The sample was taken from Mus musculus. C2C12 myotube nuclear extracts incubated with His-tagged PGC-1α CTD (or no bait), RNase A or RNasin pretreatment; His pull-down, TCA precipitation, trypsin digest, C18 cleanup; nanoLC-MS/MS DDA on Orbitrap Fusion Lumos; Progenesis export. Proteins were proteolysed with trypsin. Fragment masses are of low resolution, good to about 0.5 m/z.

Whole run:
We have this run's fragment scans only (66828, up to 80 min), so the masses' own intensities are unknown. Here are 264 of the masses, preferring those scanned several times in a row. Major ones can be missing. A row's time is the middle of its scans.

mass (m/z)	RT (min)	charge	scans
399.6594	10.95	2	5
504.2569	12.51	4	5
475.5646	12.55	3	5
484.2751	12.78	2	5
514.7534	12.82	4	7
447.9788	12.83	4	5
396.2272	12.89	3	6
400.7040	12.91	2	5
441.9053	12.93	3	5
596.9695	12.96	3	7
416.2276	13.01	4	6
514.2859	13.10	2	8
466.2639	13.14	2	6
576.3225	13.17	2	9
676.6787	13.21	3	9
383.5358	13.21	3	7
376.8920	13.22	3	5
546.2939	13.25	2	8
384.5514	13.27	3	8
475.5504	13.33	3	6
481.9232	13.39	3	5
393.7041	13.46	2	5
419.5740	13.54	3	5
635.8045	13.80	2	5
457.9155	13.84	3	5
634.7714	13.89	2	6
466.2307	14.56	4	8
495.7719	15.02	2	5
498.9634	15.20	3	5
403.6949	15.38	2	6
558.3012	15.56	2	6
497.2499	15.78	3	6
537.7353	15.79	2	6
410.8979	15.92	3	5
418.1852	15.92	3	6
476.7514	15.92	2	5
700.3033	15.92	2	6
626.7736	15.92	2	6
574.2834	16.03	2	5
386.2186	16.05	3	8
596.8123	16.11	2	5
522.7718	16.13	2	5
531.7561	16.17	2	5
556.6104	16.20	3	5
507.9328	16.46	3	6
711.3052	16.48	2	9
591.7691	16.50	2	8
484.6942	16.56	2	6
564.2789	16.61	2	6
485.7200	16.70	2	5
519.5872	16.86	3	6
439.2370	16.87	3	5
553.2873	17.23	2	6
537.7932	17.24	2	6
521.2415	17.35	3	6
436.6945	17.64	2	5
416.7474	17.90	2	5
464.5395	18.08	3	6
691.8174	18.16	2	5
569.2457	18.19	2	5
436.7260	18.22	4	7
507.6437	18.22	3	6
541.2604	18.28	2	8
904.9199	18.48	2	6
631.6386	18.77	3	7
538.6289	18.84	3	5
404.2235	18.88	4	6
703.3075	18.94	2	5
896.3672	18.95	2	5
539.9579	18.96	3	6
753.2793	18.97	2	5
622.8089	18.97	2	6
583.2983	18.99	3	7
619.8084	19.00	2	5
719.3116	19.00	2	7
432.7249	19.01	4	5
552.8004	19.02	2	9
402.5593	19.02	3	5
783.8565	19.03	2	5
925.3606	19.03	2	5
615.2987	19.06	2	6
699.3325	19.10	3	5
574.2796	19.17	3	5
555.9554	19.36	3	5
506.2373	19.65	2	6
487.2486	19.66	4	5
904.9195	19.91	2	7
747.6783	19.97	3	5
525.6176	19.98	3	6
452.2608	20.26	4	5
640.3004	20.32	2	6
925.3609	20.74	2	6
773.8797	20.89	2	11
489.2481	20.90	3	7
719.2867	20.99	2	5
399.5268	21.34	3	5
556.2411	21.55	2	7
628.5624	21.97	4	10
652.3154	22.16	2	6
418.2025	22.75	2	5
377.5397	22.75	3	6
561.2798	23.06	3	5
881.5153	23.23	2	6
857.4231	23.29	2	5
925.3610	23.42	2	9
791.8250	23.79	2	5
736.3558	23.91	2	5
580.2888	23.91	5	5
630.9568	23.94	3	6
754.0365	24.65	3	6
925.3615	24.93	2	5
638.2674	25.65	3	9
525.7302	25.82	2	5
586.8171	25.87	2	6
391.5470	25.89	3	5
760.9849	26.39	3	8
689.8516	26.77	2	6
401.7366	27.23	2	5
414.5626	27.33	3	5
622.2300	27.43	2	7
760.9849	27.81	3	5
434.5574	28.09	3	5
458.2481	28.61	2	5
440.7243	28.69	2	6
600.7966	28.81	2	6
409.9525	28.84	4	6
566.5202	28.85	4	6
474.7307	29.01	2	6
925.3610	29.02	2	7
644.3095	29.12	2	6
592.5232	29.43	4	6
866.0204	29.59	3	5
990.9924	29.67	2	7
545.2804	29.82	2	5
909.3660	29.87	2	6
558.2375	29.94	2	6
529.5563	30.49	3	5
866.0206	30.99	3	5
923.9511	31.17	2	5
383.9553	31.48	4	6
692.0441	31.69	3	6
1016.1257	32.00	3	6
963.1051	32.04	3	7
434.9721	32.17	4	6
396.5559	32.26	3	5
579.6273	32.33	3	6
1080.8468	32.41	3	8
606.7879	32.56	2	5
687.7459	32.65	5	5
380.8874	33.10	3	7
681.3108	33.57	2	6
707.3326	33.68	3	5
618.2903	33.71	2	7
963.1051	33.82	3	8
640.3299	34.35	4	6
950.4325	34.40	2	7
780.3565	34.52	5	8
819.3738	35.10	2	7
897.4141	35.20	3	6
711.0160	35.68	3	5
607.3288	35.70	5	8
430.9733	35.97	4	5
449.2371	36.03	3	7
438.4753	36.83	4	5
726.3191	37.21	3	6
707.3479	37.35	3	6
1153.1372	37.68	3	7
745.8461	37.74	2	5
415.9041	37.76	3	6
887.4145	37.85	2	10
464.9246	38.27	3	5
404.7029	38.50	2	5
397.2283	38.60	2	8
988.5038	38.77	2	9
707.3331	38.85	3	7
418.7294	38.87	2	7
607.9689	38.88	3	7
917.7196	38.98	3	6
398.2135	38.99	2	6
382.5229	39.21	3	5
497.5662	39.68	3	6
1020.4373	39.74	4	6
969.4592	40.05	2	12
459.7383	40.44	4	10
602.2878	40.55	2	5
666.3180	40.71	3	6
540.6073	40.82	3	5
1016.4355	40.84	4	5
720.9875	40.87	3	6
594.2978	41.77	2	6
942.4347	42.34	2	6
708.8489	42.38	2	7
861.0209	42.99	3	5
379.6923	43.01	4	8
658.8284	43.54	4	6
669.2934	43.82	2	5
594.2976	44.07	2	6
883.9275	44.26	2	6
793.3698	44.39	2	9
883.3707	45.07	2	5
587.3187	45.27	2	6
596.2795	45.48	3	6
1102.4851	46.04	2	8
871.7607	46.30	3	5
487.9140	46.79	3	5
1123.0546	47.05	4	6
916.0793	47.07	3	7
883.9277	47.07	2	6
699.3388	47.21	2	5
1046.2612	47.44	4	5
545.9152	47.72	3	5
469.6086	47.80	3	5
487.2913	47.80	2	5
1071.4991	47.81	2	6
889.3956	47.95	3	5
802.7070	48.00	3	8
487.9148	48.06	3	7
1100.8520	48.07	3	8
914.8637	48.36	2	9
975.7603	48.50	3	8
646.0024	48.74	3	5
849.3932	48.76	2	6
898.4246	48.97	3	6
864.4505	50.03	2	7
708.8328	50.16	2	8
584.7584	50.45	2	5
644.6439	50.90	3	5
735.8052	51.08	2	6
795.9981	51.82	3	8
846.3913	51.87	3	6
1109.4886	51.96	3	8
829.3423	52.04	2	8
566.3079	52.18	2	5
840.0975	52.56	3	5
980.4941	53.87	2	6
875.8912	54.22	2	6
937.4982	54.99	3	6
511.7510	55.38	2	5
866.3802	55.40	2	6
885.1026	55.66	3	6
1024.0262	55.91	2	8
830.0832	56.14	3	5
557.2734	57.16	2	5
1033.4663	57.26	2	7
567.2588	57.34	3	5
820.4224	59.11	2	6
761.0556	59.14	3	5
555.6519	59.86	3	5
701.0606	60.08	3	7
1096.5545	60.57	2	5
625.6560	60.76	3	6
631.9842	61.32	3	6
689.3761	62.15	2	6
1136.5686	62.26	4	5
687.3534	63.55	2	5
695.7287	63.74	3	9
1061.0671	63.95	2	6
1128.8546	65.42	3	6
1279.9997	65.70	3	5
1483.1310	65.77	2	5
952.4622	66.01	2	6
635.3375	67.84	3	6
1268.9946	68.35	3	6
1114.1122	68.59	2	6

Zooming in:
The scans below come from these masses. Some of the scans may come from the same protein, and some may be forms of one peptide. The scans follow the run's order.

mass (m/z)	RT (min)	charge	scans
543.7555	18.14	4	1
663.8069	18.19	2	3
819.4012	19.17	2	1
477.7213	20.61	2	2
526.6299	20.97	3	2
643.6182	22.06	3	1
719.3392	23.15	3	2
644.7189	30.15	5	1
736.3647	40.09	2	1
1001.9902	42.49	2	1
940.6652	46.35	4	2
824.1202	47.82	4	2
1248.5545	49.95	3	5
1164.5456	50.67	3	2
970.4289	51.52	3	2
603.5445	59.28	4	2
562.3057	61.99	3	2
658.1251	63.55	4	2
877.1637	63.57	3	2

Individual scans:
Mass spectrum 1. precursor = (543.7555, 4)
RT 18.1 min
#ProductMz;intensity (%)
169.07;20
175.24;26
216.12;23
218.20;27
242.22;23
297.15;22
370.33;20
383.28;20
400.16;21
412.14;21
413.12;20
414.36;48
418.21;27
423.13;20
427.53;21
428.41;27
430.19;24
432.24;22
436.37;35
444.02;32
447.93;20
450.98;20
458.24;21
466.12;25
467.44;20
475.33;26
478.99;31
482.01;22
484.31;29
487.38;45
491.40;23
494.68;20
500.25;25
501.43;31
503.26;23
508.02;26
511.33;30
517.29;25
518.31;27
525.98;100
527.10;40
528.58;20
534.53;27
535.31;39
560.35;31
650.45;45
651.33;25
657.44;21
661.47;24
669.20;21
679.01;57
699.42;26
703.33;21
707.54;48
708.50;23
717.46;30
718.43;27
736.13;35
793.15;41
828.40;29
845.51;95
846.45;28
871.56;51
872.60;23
Interpretation: VKM[+15.9949]AAAGGGGGGGRYYGGGNEGGR (very high)
Source protein: Heterogeneous nuclear ribonucleoprotein L (Hnrnpl, Q8R081)
Annotation:
y1: 175.24
y4: 418.21
y8: 703.33
y13++: 650.45
y14++: 679.01
y15++: 707.54
y16++: 736.13
y18++: 793.15
y19++: 828.40
b5: 517.29
b15+++: 436.37
b5-NH3: 500.25

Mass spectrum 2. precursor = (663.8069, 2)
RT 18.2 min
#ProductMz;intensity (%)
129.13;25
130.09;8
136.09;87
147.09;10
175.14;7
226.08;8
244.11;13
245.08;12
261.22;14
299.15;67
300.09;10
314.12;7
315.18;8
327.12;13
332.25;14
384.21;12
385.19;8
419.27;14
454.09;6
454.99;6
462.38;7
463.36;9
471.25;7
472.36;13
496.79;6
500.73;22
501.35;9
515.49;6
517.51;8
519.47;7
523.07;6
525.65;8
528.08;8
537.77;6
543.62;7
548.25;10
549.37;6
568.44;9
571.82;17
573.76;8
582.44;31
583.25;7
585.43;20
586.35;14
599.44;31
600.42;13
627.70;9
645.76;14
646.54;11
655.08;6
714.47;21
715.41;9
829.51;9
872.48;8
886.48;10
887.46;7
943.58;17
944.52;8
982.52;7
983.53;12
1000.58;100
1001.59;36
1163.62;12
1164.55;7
Interpretation: YYGGGN[+0.9840]EGGRAPK (high)
Source protein: Heterogeneous nuclear ribonucleoprotein L (Hnrnpl, Q8R081)
Annotation:
y1: 147.09
y2: 244.11
y3: 315.18
y4: 471.25
y6: 585.43
y7: 714.47
y8: 829.51
y9: 886.48
y10: 943.58
y10++: 472.36
y11: 1000.58
y11++: 500.73
y12: 1163.62
y12++: 582.44
b2: 327.12
b3: 384.21
y1-H2O: 129.13
y6-NH3: 568.44
y10-H2O++: 463.36
y11-H2O: 982.52
y11-NH3: 983.53
a2: 299.15
precursor-H2O++: 655.08
y7 13C: 715.41
y10 13C: 944.52
y11 13C: 1001.59
y12 13C: 1164.55

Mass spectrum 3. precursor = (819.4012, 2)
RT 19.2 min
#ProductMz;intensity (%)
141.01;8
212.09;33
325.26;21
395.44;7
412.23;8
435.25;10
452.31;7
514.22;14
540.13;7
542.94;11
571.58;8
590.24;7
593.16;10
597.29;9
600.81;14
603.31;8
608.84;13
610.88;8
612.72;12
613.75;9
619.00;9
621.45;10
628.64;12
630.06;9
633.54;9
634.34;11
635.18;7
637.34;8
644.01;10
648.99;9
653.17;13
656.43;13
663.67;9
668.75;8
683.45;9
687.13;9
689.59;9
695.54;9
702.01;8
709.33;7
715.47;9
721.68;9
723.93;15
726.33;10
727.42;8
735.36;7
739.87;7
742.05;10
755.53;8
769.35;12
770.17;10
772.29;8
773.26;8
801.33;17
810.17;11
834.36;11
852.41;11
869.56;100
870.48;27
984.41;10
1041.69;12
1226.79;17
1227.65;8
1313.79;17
Interpretation: PNLSGQGDPGSNPNKR (very high)
Source protein: Heterogeneous nuclear ribonucleoprotein L (Hnrnpl, Q8R081)
Annotation:
y4: 514.22
y5: 628.64
y6: 715.47
y7: 772.29
y8: 869.56
y8++: 435.25
y9: 984.41
y10: 1041.69
y12: 1226.79
y13: 1313.79
b2: 212.09
b3: 325.26
b4: 412.23
b6: 597.29
b8: 769.35
y7-NH3: 755.53
b4-NH3: 395.44
b5-NH3: 452.31
b7-NH3: 637.34
y8 13C: 870.48
y12 13C: 1227.65

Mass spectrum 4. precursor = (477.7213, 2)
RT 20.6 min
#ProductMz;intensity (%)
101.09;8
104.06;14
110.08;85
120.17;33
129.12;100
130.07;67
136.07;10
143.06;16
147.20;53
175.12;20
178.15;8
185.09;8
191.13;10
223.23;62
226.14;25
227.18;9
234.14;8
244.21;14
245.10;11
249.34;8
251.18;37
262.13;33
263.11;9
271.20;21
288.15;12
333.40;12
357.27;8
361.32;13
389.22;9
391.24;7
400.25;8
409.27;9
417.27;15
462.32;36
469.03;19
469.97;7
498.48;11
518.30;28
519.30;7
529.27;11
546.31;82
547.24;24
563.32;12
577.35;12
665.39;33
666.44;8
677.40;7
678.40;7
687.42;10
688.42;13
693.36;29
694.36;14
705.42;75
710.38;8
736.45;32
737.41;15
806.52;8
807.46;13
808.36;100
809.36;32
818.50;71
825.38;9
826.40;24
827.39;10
Interpretation: unknown

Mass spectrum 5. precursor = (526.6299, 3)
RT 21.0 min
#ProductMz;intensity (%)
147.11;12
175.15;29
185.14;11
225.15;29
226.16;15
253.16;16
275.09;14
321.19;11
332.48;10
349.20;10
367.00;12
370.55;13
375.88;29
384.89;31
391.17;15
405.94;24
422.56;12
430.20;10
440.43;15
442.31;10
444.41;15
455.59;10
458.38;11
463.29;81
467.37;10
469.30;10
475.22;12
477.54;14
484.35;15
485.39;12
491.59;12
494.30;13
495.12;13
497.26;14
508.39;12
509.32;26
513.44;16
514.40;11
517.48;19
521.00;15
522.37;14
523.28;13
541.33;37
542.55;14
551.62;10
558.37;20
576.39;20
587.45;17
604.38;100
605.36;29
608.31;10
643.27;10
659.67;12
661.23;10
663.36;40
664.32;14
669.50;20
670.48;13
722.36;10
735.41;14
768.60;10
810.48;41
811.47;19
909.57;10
Interpretation: RPTSVKVFSGKSER (very high)
Source protein: Heterogeneous nuclear ribonucleoprotein L (Hnrnpl, Q8R081)
Annotation:
y1: 175.15
y3: 391.17
y5: 576.39
y6: 663.36
y7: 810.48
y7++: 405.94
y8: 909.57
b4: 442.31
b5: 541.33
b6: 669.50
b7: 768.60
b7++: 384.89
b8++: 458.38
y5-H2O: 558.37
y6 13C: 664.32
y7 13C: 811.47

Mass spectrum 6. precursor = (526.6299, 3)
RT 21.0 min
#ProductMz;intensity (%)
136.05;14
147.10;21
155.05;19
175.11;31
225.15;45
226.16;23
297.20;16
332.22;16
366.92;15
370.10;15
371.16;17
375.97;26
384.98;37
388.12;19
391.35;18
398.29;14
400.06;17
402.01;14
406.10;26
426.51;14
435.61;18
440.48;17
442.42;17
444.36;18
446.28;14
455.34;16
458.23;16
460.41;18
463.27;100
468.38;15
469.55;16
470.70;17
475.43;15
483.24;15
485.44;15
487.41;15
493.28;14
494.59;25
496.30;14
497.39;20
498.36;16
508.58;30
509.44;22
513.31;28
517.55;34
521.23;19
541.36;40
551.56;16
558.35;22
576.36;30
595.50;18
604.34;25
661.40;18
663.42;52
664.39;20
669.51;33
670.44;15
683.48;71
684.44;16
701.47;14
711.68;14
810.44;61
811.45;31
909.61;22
Same precursor as scan 5 and at about the same time. Recurring here: that scan's b7++, b8++, y1, y3, y5, y6, y7 and y8.
Interpretation: RPTSVKVFSGKSER (very high)
Source protein: Heterogeneous nuclear ribonucleoprotein L (Hnrnpl, Q8R081)
Annotation:
y1: 175.11
y3: 391.35
y5: 576.36
y6: 663.42
y6++: 332.22
y7: 810.44
y8: 909.61
y8++: 455.34
y13++: 711.68
b5: 541.36
b6: 669.51
b7++: 384.98
b8++: 458.23
y5-H2O: 558.35
b7-H2O++: 375.97
a5: 513.31
b4 or y12+++: 442.42
y6 13C: 664.39
b6 13C: 670.44
y7 13C: 811.45

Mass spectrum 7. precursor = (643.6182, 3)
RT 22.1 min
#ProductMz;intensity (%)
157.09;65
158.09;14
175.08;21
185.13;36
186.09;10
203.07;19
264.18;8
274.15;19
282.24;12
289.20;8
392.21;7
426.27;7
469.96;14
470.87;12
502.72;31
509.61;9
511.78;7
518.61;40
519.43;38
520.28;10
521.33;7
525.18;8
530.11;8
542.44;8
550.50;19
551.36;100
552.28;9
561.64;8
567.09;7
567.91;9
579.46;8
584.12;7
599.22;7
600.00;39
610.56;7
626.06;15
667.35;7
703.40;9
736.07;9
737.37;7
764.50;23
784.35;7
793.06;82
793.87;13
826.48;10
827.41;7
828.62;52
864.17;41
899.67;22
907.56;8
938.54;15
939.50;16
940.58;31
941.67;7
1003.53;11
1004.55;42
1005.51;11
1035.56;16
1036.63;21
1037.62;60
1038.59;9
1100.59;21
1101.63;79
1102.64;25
Relative to scan 1, this peptide measures about 243.16 Da lighter. The peaks in common include that scan's y1, y8, y16++, y18++ and y19++. Shifted by that mass: that scan's b5 to 274.15 (b3 here).
Interpretation: MAAAGGGGGGGRYYGGGNEGGR (high)
Source protein: Heterogeneous nuclear ribonucleoprotein L (Hnrnpl, Q8R081)
Annotation:
y1: 175.08
y3: 289.20
y8: 703.40
y16++: 736.07
y17++: 764.50
y18++: 793.06
y19++: 828.62
y20++: 864.17
y21++: 899.67
y21+++: 600.00
b2: 203.07
b3: 274.15
y1-H2O: 157.09
b2-H2O: 185.13

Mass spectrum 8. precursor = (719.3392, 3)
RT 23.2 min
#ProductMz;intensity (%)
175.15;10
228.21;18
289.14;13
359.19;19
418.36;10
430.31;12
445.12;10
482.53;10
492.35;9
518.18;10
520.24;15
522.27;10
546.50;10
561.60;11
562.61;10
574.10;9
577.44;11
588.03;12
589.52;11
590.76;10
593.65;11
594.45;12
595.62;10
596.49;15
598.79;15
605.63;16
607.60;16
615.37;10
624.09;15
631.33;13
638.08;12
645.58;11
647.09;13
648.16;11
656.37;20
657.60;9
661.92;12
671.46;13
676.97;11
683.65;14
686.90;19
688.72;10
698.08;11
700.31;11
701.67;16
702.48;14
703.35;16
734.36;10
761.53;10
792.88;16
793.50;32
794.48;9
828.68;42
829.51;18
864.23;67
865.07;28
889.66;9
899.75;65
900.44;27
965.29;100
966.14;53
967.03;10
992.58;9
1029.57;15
Against scan 1, this peptide measures about 16.00 Da lighter. Recurring here: that scan's y1, y4, y8, y18++ and y19++.
Interpretation: VKMAAAGGGGGGGRYYGGGNEGGR (very high)
Source protein: Heterogeneous nuclear ribonucleoprotein L (Hnrnpl, Q8R081)
Annotation:
y1: 175.15
y3: 289.14
y4: 418.36
y8: 703.35
y10: 1029.57
y18++: 792.88
y19++: 828.68
y20++: 864.23
y21++: 899.75
y22++: 965.29
b2: 228.21
b3: 359.19
b4: 430.31

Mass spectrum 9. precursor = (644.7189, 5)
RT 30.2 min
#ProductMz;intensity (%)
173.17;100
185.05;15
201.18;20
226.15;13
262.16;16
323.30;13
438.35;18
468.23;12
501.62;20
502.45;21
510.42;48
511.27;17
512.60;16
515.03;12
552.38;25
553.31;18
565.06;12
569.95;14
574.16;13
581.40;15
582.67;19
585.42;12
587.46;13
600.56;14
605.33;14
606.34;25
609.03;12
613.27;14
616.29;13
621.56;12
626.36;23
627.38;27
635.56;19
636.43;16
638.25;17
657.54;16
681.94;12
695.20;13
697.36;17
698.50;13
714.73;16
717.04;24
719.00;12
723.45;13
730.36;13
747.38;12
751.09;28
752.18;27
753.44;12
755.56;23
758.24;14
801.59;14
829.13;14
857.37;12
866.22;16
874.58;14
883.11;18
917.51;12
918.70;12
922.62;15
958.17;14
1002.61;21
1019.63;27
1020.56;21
Interpretation: not identified

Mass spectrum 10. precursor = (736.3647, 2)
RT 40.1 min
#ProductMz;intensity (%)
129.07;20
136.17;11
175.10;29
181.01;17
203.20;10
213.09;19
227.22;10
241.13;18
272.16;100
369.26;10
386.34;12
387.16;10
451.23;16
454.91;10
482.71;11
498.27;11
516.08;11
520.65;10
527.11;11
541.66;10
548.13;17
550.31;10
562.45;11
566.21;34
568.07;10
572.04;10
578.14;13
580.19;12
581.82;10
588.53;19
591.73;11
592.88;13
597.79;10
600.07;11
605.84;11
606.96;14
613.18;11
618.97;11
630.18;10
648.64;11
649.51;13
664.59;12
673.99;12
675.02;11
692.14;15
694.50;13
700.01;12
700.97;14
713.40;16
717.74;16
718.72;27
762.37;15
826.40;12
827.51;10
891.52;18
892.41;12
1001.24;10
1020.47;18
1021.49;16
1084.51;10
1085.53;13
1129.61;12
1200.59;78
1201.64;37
Interpretation: no peptide assigned

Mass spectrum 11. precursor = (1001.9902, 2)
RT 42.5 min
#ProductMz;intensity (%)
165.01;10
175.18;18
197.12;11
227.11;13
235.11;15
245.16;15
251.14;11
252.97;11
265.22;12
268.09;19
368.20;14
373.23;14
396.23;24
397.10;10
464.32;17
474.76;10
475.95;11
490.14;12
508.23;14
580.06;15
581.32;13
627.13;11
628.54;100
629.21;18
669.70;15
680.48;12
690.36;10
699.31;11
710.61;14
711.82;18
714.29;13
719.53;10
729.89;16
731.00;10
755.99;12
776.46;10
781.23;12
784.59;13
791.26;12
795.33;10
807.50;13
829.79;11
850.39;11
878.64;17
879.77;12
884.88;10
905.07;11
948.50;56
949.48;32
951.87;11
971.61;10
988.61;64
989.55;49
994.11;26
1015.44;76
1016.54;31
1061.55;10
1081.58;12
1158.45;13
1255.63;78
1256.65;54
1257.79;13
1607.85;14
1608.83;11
Interpretation: [-17.0265]-QRQPPLLGDHPAEYGEGR (very high)
Source protein: a variant or close relative of Heterogeneous nuclear ribonucleoprotein L (Hnrnpl, Q8R081)
Annotation:
y1: 175.18
y5: 581.32
y6: 710.61
y7: 781.23
y8: 878.64
y9: 1015.44
y9++: 508.23
y14++: 755.99
y15: 1607.85
b2: 268.09
b3: 396.23
b9: 988.61
b2-NH3: 251.14
b9-NH3: 971.61
a3: 368.20
y8 13C: 879.77
b9 13C: 989.55
y9 13C: 1016.54
y15 13C: 1608.83

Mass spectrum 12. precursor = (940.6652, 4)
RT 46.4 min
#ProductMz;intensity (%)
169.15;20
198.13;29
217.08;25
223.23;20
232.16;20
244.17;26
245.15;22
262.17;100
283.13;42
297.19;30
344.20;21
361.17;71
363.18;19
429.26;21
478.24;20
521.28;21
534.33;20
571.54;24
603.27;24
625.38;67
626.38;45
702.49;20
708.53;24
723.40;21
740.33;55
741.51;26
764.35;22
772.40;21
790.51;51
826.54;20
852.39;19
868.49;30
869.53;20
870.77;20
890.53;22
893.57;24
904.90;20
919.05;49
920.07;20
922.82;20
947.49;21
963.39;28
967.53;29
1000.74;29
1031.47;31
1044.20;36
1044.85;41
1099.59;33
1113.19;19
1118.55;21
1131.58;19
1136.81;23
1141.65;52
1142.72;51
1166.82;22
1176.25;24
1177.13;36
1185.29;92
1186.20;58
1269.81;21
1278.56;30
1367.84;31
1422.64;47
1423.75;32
Interpretation: M[+15.9949]NVC[+57.0215]VSKQPAIM[+15.9949]PGQSYGLEDGSC[+57.0215]SYKDFSESR (very high)
Source protein: Heterogeneous nuclear ribonucleoprotein L (Hnrnpl, Q8R081)
Annotation:
y2: 262.17
y4: 478.24
y5: 625.38
y6: 740.33
y7: 868.49
y8: 1031.47
y9: 1118.55
y10: 1278.56
y12: 1422.64
y15++: 890.53
y16++: 919.05
y17++: 1000.74
y18++: 1044.20
y20++: 1136.81
y21++: 1185.29
y21+++: 790.51
b3: 361.17
b4: 521.28
b8: 963.39
b10: 1131.58
y6-NH3: 723.40
y21-H2O++: 1176.25
b3-NH3: 344.20
b5-NH3: 603.27
y2-H2O or b2-H2O: 244.17
y6 13C: 741.51
y7 13C: 869.53
y12 13C: 1423.75

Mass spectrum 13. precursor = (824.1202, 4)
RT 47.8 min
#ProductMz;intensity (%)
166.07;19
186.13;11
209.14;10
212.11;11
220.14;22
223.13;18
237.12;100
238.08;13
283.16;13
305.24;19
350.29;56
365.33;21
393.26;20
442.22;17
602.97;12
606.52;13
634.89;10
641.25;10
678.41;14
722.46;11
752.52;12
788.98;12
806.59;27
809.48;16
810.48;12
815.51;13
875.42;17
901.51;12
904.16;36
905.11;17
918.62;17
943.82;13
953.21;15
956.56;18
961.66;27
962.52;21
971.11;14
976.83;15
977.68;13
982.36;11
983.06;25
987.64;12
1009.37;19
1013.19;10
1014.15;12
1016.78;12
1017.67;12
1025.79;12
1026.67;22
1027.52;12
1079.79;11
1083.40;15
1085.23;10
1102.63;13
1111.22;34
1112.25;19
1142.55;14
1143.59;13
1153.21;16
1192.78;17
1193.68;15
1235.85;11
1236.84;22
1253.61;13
Interpretation: QPAIMPGQSYGLEDGSC[+57.0215]SYKDFSESRNNR (high)
Source protein: Heterogeneous nuclear ribonucleoprotein L (Hnrnpl, Q8R081)
Annotation:
y8: 1009.37
y14++: 875.42
y15++: 904.16
y16++: 961.66
y17++: 1025.79
y19++: 1111.22
y20++: 1192.78
y24+++: 918.62
b2-NH3: 209.14
b4-NH3: 393.26

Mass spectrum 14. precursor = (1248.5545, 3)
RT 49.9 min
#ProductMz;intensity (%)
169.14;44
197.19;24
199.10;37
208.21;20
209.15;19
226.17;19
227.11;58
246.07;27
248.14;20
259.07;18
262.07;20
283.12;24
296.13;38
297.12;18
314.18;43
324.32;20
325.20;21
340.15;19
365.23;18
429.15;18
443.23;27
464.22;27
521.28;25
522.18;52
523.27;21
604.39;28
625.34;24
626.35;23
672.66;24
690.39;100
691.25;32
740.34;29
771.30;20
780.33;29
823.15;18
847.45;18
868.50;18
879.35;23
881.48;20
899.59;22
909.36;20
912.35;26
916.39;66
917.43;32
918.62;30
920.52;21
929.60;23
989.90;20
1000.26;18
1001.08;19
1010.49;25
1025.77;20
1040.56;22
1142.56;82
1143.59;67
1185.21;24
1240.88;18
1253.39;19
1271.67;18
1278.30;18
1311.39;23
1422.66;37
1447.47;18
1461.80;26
Relative to scan 12, this peptide measures about 15.99 Da lighter. Recurring here: that scan's y2, y5, y6, y7, y12, y17++ and y21++.
Interpretation: MNVC[+57.0215]VSKQPAIM[+15.9949]PGQSYGLEDGSC[+57.0215]SYKDFSESR (high)
Source protein: Heterogeneous nuclear ribonucleoprotein L (Hnrnpl, Q8R081)
Annotation:
y2: 262.07
y5: 625.34
y6: 740.34
y7: 868.50
y12: 1422.66
y17++: 1000.26
y21++: 1185.21
b2: 246.07
b5: 604.39
b8-H2O: 929.60

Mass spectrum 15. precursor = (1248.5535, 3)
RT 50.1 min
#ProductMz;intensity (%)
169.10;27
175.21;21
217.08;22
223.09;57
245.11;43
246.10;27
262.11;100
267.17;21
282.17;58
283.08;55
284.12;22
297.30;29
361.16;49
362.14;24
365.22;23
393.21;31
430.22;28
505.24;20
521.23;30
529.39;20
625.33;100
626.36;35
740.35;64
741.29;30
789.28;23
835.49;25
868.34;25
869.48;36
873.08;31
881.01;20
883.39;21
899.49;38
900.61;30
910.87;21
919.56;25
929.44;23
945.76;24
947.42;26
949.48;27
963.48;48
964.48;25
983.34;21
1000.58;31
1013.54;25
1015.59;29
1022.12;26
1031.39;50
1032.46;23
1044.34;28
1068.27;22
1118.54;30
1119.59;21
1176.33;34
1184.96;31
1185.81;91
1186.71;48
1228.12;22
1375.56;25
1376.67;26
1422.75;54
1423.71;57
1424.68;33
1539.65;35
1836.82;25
Same precursor as scan 14 and at about the same time. A modification may sit on another residue here, which would move the fragments between the two sites. Shared peaks include scan 14's y5, y6, y7, y12, y17++ and y21++.
Interpretation: M[+15.9949]NVC[+57.0215]VSKQPAIMPGQSYGLEDGSC[+57.0215]SYKDFSESR (moderate); or MNVC[+57.0215]VSKQPAIM[+15.9949]PGQSYGLEDGSC[+57.0215]SYKDFSESR (very low)
Source protein: Heterogeneous nuclear ribonucleoprotein L (Hnrnpl, Q8R081)
Annotation (top candidate):
y1: 175.21
y5: 625.33
y6: 740.35
y7: 868.34
y8: 1031.39
y9: 1118.54
y12: 1422.75
y16: 1836.82
y17++: 1000.58
y18++: 1044.34
y21++: 1184.96
b3: 361.16
b4: 521.23
b7: 835.49
b8: 963.48
b12: 1375.56
b16++: 873.08
b18++: 983.34
b2-NH3 or y2-NH3: 245.11
b2 or y2: 262.11
y8-H2O or y27+++: 1013.54
y5 13C: 626.36
y6 13C: 741.29
b8 13C: 964.48
y8 13C: 1032.46
y9 13C: 1119.59
b12 13C: 1376.67
y12 13C: 1423.71

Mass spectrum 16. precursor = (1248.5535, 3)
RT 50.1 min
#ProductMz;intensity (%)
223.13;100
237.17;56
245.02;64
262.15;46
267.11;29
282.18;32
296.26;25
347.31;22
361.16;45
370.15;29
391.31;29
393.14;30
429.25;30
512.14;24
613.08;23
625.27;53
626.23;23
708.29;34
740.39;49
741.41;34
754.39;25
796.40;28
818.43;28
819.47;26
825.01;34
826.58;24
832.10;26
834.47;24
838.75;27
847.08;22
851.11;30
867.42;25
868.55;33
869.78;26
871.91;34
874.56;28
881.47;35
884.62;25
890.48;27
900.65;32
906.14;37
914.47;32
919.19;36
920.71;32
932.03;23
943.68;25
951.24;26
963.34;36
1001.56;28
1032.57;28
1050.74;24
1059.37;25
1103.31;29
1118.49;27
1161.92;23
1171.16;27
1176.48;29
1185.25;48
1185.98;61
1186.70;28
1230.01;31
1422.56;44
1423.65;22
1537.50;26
Same precursor as scan 14 and at about the same time. A modification may sit on another residue here, which would move the fragments between the two sites. The peaks in common include that scan's y2, y5, y6, y7, y12 and y21++.
Interpretation: M[+15.9949]NVC[+57.0215]VSKQPAIMPGQSYGLEDGSC[+57.0215]SYKDFSESR (high)
Source protein: Heterogeneous nuclear ribonucleoprotein L (Hnrnpl, Q8R081)
Annotation:
y2: 262.15
y3: 391.31
y5: 625.27
y6: 740.39
y7: 868.55
y9: 1118.49
y12: 1422.56
y13: 1537.50
y15++: 890.48
y16++: 919.19
y16+++: 613.08
y21++: 1185.25
y23+++: 871.91
b3: 361.16
b8: 963.34
b2-NH3: 245.02
b7-NH3: 818.43
y21-NH3++ or y21-H2O++: 1176.48
y5 13C: 626.23
y12 13C: 1423.65

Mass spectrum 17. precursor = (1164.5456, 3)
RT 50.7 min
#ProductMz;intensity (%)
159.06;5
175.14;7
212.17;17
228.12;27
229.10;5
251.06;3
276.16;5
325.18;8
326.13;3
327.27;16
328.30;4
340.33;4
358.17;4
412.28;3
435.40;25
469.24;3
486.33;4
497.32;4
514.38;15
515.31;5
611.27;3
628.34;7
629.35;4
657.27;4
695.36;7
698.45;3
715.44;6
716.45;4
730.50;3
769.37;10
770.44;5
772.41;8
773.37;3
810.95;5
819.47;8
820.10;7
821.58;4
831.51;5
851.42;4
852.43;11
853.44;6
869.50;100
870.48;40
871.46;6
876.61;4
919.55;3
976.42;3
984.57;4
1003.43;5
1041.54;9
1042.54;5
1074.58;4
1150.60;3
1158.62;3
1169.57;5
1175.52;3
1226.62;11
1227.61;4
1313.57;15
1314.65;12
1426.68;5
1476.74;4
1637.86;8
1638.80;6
Relative to scan 3, the neutral mass is about 1853.83 Da heavier. Shared peaks include scan 3's y6, y7, y8, y8++, y9, y10, y12 and y13.
Interpretation: LNVFKNDQDTWDYTNPNLSGQGDPGSNPNKR (very high)
Source protein: Heterogeneous nuclear ribonucleoprotein L (Hnrnpl, Q8R081)
Annotation:
y1: 175.14
y4: 514.38
y5: 628.34
y6: 715.44
y7: 772.41
y8: 869.50
y8++: 435.40
y9: 984.57
y10: 1041.54
y11: 1169.57
y12: 1226.62
y13: 1313.57
y14: 1426.68
y16: 1637.86
y16++: 819.47
y17++: 876.61
b2: 228.12
b3: 327.27
b6: 716.45
b7: 831.51
b9: 1074.58
b10: 1175.52
b12: 1476.74
b16++: 976.42
y4-NH3: 497.32
y5-NH3: 611.27
y8-H2O: 851.42
y8-NH3: 852.43
Imm-W: 159.06
y4 13C: 515.31
y7 13C: 773.37
y8-NH3 13C: 853.44
y8 13C: 870.48
y10 13C: 1042.54
y12 13C: 1227.61
y13 13C: 1314.65
y16 13C: 1638.80

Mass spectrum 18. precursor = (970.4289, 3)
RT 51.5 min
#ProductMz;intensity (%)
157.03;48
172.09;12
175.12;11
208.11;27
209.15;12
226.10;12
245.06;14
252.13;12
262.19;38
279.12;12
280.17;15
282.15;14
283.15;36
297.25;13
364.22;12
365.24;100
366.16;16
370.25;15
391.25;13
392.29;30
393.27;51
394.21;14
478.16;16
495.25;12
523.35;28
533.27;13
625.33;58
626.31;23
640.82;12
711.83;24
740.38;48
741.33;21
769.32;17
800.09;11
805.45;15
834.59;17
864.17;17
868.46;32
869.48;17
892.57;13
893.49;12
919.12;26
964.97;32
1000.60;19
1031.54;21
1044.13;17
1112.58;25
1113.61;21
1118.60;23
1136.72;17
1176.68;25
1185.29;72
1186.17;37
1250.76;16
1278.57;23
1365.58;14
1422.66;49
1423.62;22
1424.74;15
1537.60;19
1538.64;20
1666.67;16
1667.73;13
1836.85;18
Against scan 13, this peptide measures about 384.19 Da lighter. Shifted by that mass, divided by the ion's charge: that scan's y8 to 625.33 (y5 here), y15++ to 711.83 (y12++ here), y16++ to 769.32 (y13++ here), y19++ to 919.12 (y16++ here), y20++ to 1000.60 (y17++ here).
Interpretation: QPAIMPGQSYGLEDGSC[+57.0215]SYKDFSESR (very high)
Source protein: Heterogeneous nuclear ribonucleoprotein L (Hnrnpl, Q8R081)
Annotation:
y1: 175.12
y2: 262.19
y3: 391.25
y4: 478.16
y5: 625.33
y6: 740.38
y7: 868.46
y8: 1031.54
y9: 1118.60
y10: 1278.57
y11: 1365.58
y12: 1422.66
y12++: 711.83
y13: 1537.60
y13++: 769.32
y14: 1666.67
y16: 1836.85
y16++: 919.12
y17++: 1000.60
y18++: 1044.13
y20++: 1136.72
y21++: 1185.29
y22++: 1250.76
b2: 226.10
b3: 297.25
y2-NH3: 245.06
b2-H2O: 208.11
b3-H2O: 279.12
b3-NH3: 280.17
b4-H2O: 392.29
b4-NH3: 393.27
b5-H2O: 523.35
b8-H2O: 805.45
b9-H2O: 892.57
b11-H2O: 1112.58
b4-NH3 13C: 394.21
y5 13C: 626.31
y6 13C: 741.33
y7 13C: 869.48
b11-H2O 13C: 1113.61
y12 13C: 1423.62
y13 13C: 1538.64
y14 13C: 1667.73

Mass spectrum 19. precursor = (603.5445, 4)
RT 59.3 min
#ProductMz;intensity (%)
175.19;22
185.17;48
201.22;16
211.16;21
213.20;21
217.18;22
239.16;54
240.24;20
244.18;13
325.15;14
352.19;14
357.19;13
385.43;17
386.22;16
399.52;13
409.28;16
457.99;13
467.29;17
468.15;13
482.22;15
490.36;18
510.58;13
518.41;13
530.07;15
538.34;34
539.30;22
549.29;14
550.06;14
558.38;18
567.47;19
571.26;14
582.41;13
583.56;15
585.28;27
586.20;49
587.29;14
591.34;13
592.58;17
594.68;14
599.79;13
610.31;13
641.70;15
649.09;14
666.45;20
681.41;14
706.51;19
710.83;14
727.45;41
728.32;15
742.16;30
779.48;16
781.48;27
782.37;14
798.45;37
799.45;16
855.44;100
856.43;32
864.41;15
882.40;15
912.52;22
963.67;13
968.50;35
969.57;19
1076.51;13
Interpretation: EKEEYHLADLASLMDKAYER (very high)
Source protein: Small ribosomal subunit protein mS27 (Mrps27, Q8BK72)
Annotation:
y1: 175.19
y3: 467.29
y4: 538.34
y5: 666.45
y6: 781.48
y7: 912.52
y10++: 592.58
y11++: 649.09
y12++: 706.51
y13++: 742.16
b9++: 558.38
y14++ or b6-H2O: 798.45
y6 13C: 782.37

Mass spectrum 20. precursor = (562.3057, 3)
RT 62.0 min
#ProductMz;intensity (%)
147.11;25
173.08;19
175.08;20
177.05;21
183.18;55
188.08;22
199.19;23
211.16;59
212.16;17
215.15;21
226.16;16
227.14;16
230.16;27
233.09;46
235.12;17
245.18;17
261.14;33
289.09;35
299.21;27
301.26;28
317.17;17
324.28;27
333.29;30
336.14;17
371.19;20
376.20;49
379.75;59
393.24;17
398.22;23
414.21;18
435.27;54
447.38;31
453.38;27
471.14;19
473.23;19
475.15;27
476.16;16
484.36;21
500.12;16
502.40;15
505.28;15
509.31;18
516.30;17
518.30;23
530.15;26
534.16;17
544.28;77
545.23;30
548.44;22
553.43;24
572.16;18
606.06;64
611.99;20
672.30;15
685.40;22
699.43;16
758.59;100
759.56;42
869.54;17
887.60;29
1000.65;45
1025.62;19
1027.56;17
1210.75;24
Interpretation: MEDVPLLEPLIC[+57.0215]KK (very high)
Source protein: WD repeat-containing protein 20 (Wdr20, Q3UWE6)
Annotation:
y1: 147.11
y3: 435.27
y4: 548.44
y6: 758.59
y6++: 379.75
y7: 887.60
y8: 1000.65
y10: 1210.75
y10++: 606.06
b2: 261.14
b3: 376.20
b4: 475.15
b5: 572.16
b6: 685.40
y7-H2O: 869.54
a2: 233.09
a5: 544.28
y6 13C: 759.56

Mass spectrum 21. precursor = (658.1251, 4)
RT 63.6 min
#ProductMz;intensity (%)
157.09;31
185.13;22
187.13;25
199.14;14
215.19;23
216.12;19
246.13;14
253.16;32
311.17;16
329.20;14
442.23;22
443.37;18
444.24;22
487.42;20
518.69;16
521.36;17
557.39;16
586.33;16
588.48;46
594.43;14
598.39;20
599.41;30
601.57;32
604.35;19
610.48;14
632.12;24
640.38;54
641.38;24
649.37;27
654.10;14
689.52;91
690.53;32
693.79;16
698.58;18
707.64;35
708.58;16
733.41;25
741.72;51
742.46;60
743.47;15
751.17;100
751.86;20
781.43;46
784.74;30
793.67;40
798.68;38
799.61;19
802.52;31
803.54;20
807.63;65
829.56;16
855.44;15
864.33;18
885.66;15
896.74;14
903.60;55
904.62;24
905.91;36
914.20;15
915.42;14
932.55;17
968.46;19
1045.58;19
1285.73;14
Interpretation: SKLQELNRVESESLLTLTTQLVK (very high)
Source protein: Small ribosomal subunit protein mS27 (Mrps27, Q8BK72)
Annotation:
y2: 246.13
y4: 487.42
y5: 588.48
y6: 689.52
y7: 802.52
y8: 903.60
y14++: 781.43
b3: 329.20
b5: 586.33
b10++: 599.41
b12++: 707.64
b13++: 751.17
b14++: 807.63
b15++: 864.33
y8-H2O: 885.66
b2-NH3: 199.14
b3-H2O: 311.17
b12-H2O++: 698.58
b14-H2O++: 798.68
y6 13C: 690.53
y7 13C: 803.54
y8 13C: 904.62

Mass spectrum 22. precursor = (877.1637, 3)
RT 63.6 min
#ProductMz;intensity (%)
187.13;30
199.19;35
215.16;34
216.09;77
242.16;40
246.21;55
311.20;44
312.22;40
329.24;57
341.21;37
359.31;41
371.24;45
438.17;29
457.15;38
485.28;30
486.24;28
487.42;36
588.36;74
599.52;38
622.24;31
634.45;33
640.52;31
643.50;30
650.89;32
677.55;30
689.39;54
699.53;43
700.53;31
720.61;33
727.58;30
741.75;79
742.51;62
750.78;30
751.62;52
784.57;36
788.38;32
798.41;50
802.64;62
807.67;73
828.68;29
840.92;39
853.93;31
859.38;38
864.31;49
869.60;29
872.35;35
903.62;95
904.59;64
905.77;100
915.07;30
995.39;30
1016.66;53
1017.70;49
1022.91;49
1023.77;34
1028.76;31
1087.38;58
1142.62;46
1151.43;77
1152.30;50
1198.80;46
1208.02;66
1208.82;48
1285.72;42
The same neutral mass as scan 21, in a different charge state and at about the same time. Shared peaks include scan 21's b14++, b15++, y2, y4, y5, y6, y7 and y8.
Interpretation: SKLQELNRVESESLLTLTTQLVK (very high)
Source protein: Small ribosomal subunit protein mS27 (Mrps27, Q8BK72)
Annotation:
y2: 246.21
y3: 359.31
y4: 487.42
y5: 588.36
y6: 689.39
y7: 802.64
y8: 903.62
y9: 1016.66
y18++: 1022.91
y19++: 1087.38
y20++: 1151.43
y21++: 1208.02
b2: 216.09
b3: 329.24
b8++: 485.28
b10++: 599.52
b13++: 750.78
b14++: 807.67
b15++: 864.31
b22+++: 828.68
y8 13C: 904.59

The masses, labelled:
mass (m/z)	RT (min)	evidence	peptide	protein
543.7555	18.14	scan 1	VKM[+15.9949]AAAGGGGGGGRYYGGGNEGGR	Hnrnpl
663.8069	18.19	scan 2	YYGGGN[+0.9840]EGGRAPK	Hnrnpl
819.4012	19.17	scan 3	PNLSGQGDPGSNPNKR	Hnrnpl
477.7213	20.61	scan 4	not assigned	-
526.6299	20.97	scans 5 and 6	RPTSVKVFSGKSER	Hnrnpl
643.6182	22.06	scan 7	MAAAGGGGGGGRYYGGGNEGGR	Hnrnpl
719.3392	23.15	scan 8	VKMAAAGGGGGGGRYYGGGNEGGR	Hnrnpl
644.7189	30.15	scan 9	not assigned	-
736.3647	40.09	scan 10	not assigned	-
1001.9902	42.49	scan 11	[-17.0265]-QRQPPLLGDHPAEYGEGR	a variant or close relative of Hnrnpl
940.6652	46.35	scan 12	M[+15.9949]NVC[+57.0215]VSKQPAIM[+15.9949]PGQSYGLEDGSC[+57.0215]SYKDFSESR	Hnrnpl
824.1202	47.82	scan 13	QPAIMPGQSYGLEDGSC[+57.0215]SYKDFSESRNNR	Hnrnpl
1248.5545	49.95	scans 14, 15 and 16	M[+15.9949]NVC[+57.0215]VSKQPAIMPGQSYGLEDGSC[+57.0215]SYKDFSESR	Hnrnpl
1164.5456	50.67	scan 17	LNVFKNDQDTWDYTNPNLSGQGDPGSNPNKR	Hnrnpl
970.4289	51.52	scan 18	QPAIMPGQSYGLEDGSC[+57.0215]SYKDFSESR	Hnrnpl
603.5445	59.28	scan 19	EKEEYHLADLASLMDKAYER	Mrps27
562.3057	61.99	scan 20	MEDVPLLEPLIC[+57.0215]KK	Wdr20
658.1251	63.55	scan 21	SKLQELNRVESESLLTLTTQLVK	Mrps27
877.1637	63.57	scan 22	SKLQELNRVESESLLTLTTQLVK	Mrps27

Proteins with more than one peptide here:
- Scans 1, 2, 3, 5, 6, 7, 8, 11, 12, 13, 14, 15, 16, 17 and 18: 10 peptides of Heterogeneous nuclear ribonucleoprotein L (Hnrnpl, Q8R081) or of its close relatives.
- Scans 19, 21 and 22: 2 peptides of Small ribosomal subunit protein mS27 (Mrps27, Q8BK72). These scans cover residues 44-63 and 340-362 of its 415 residues.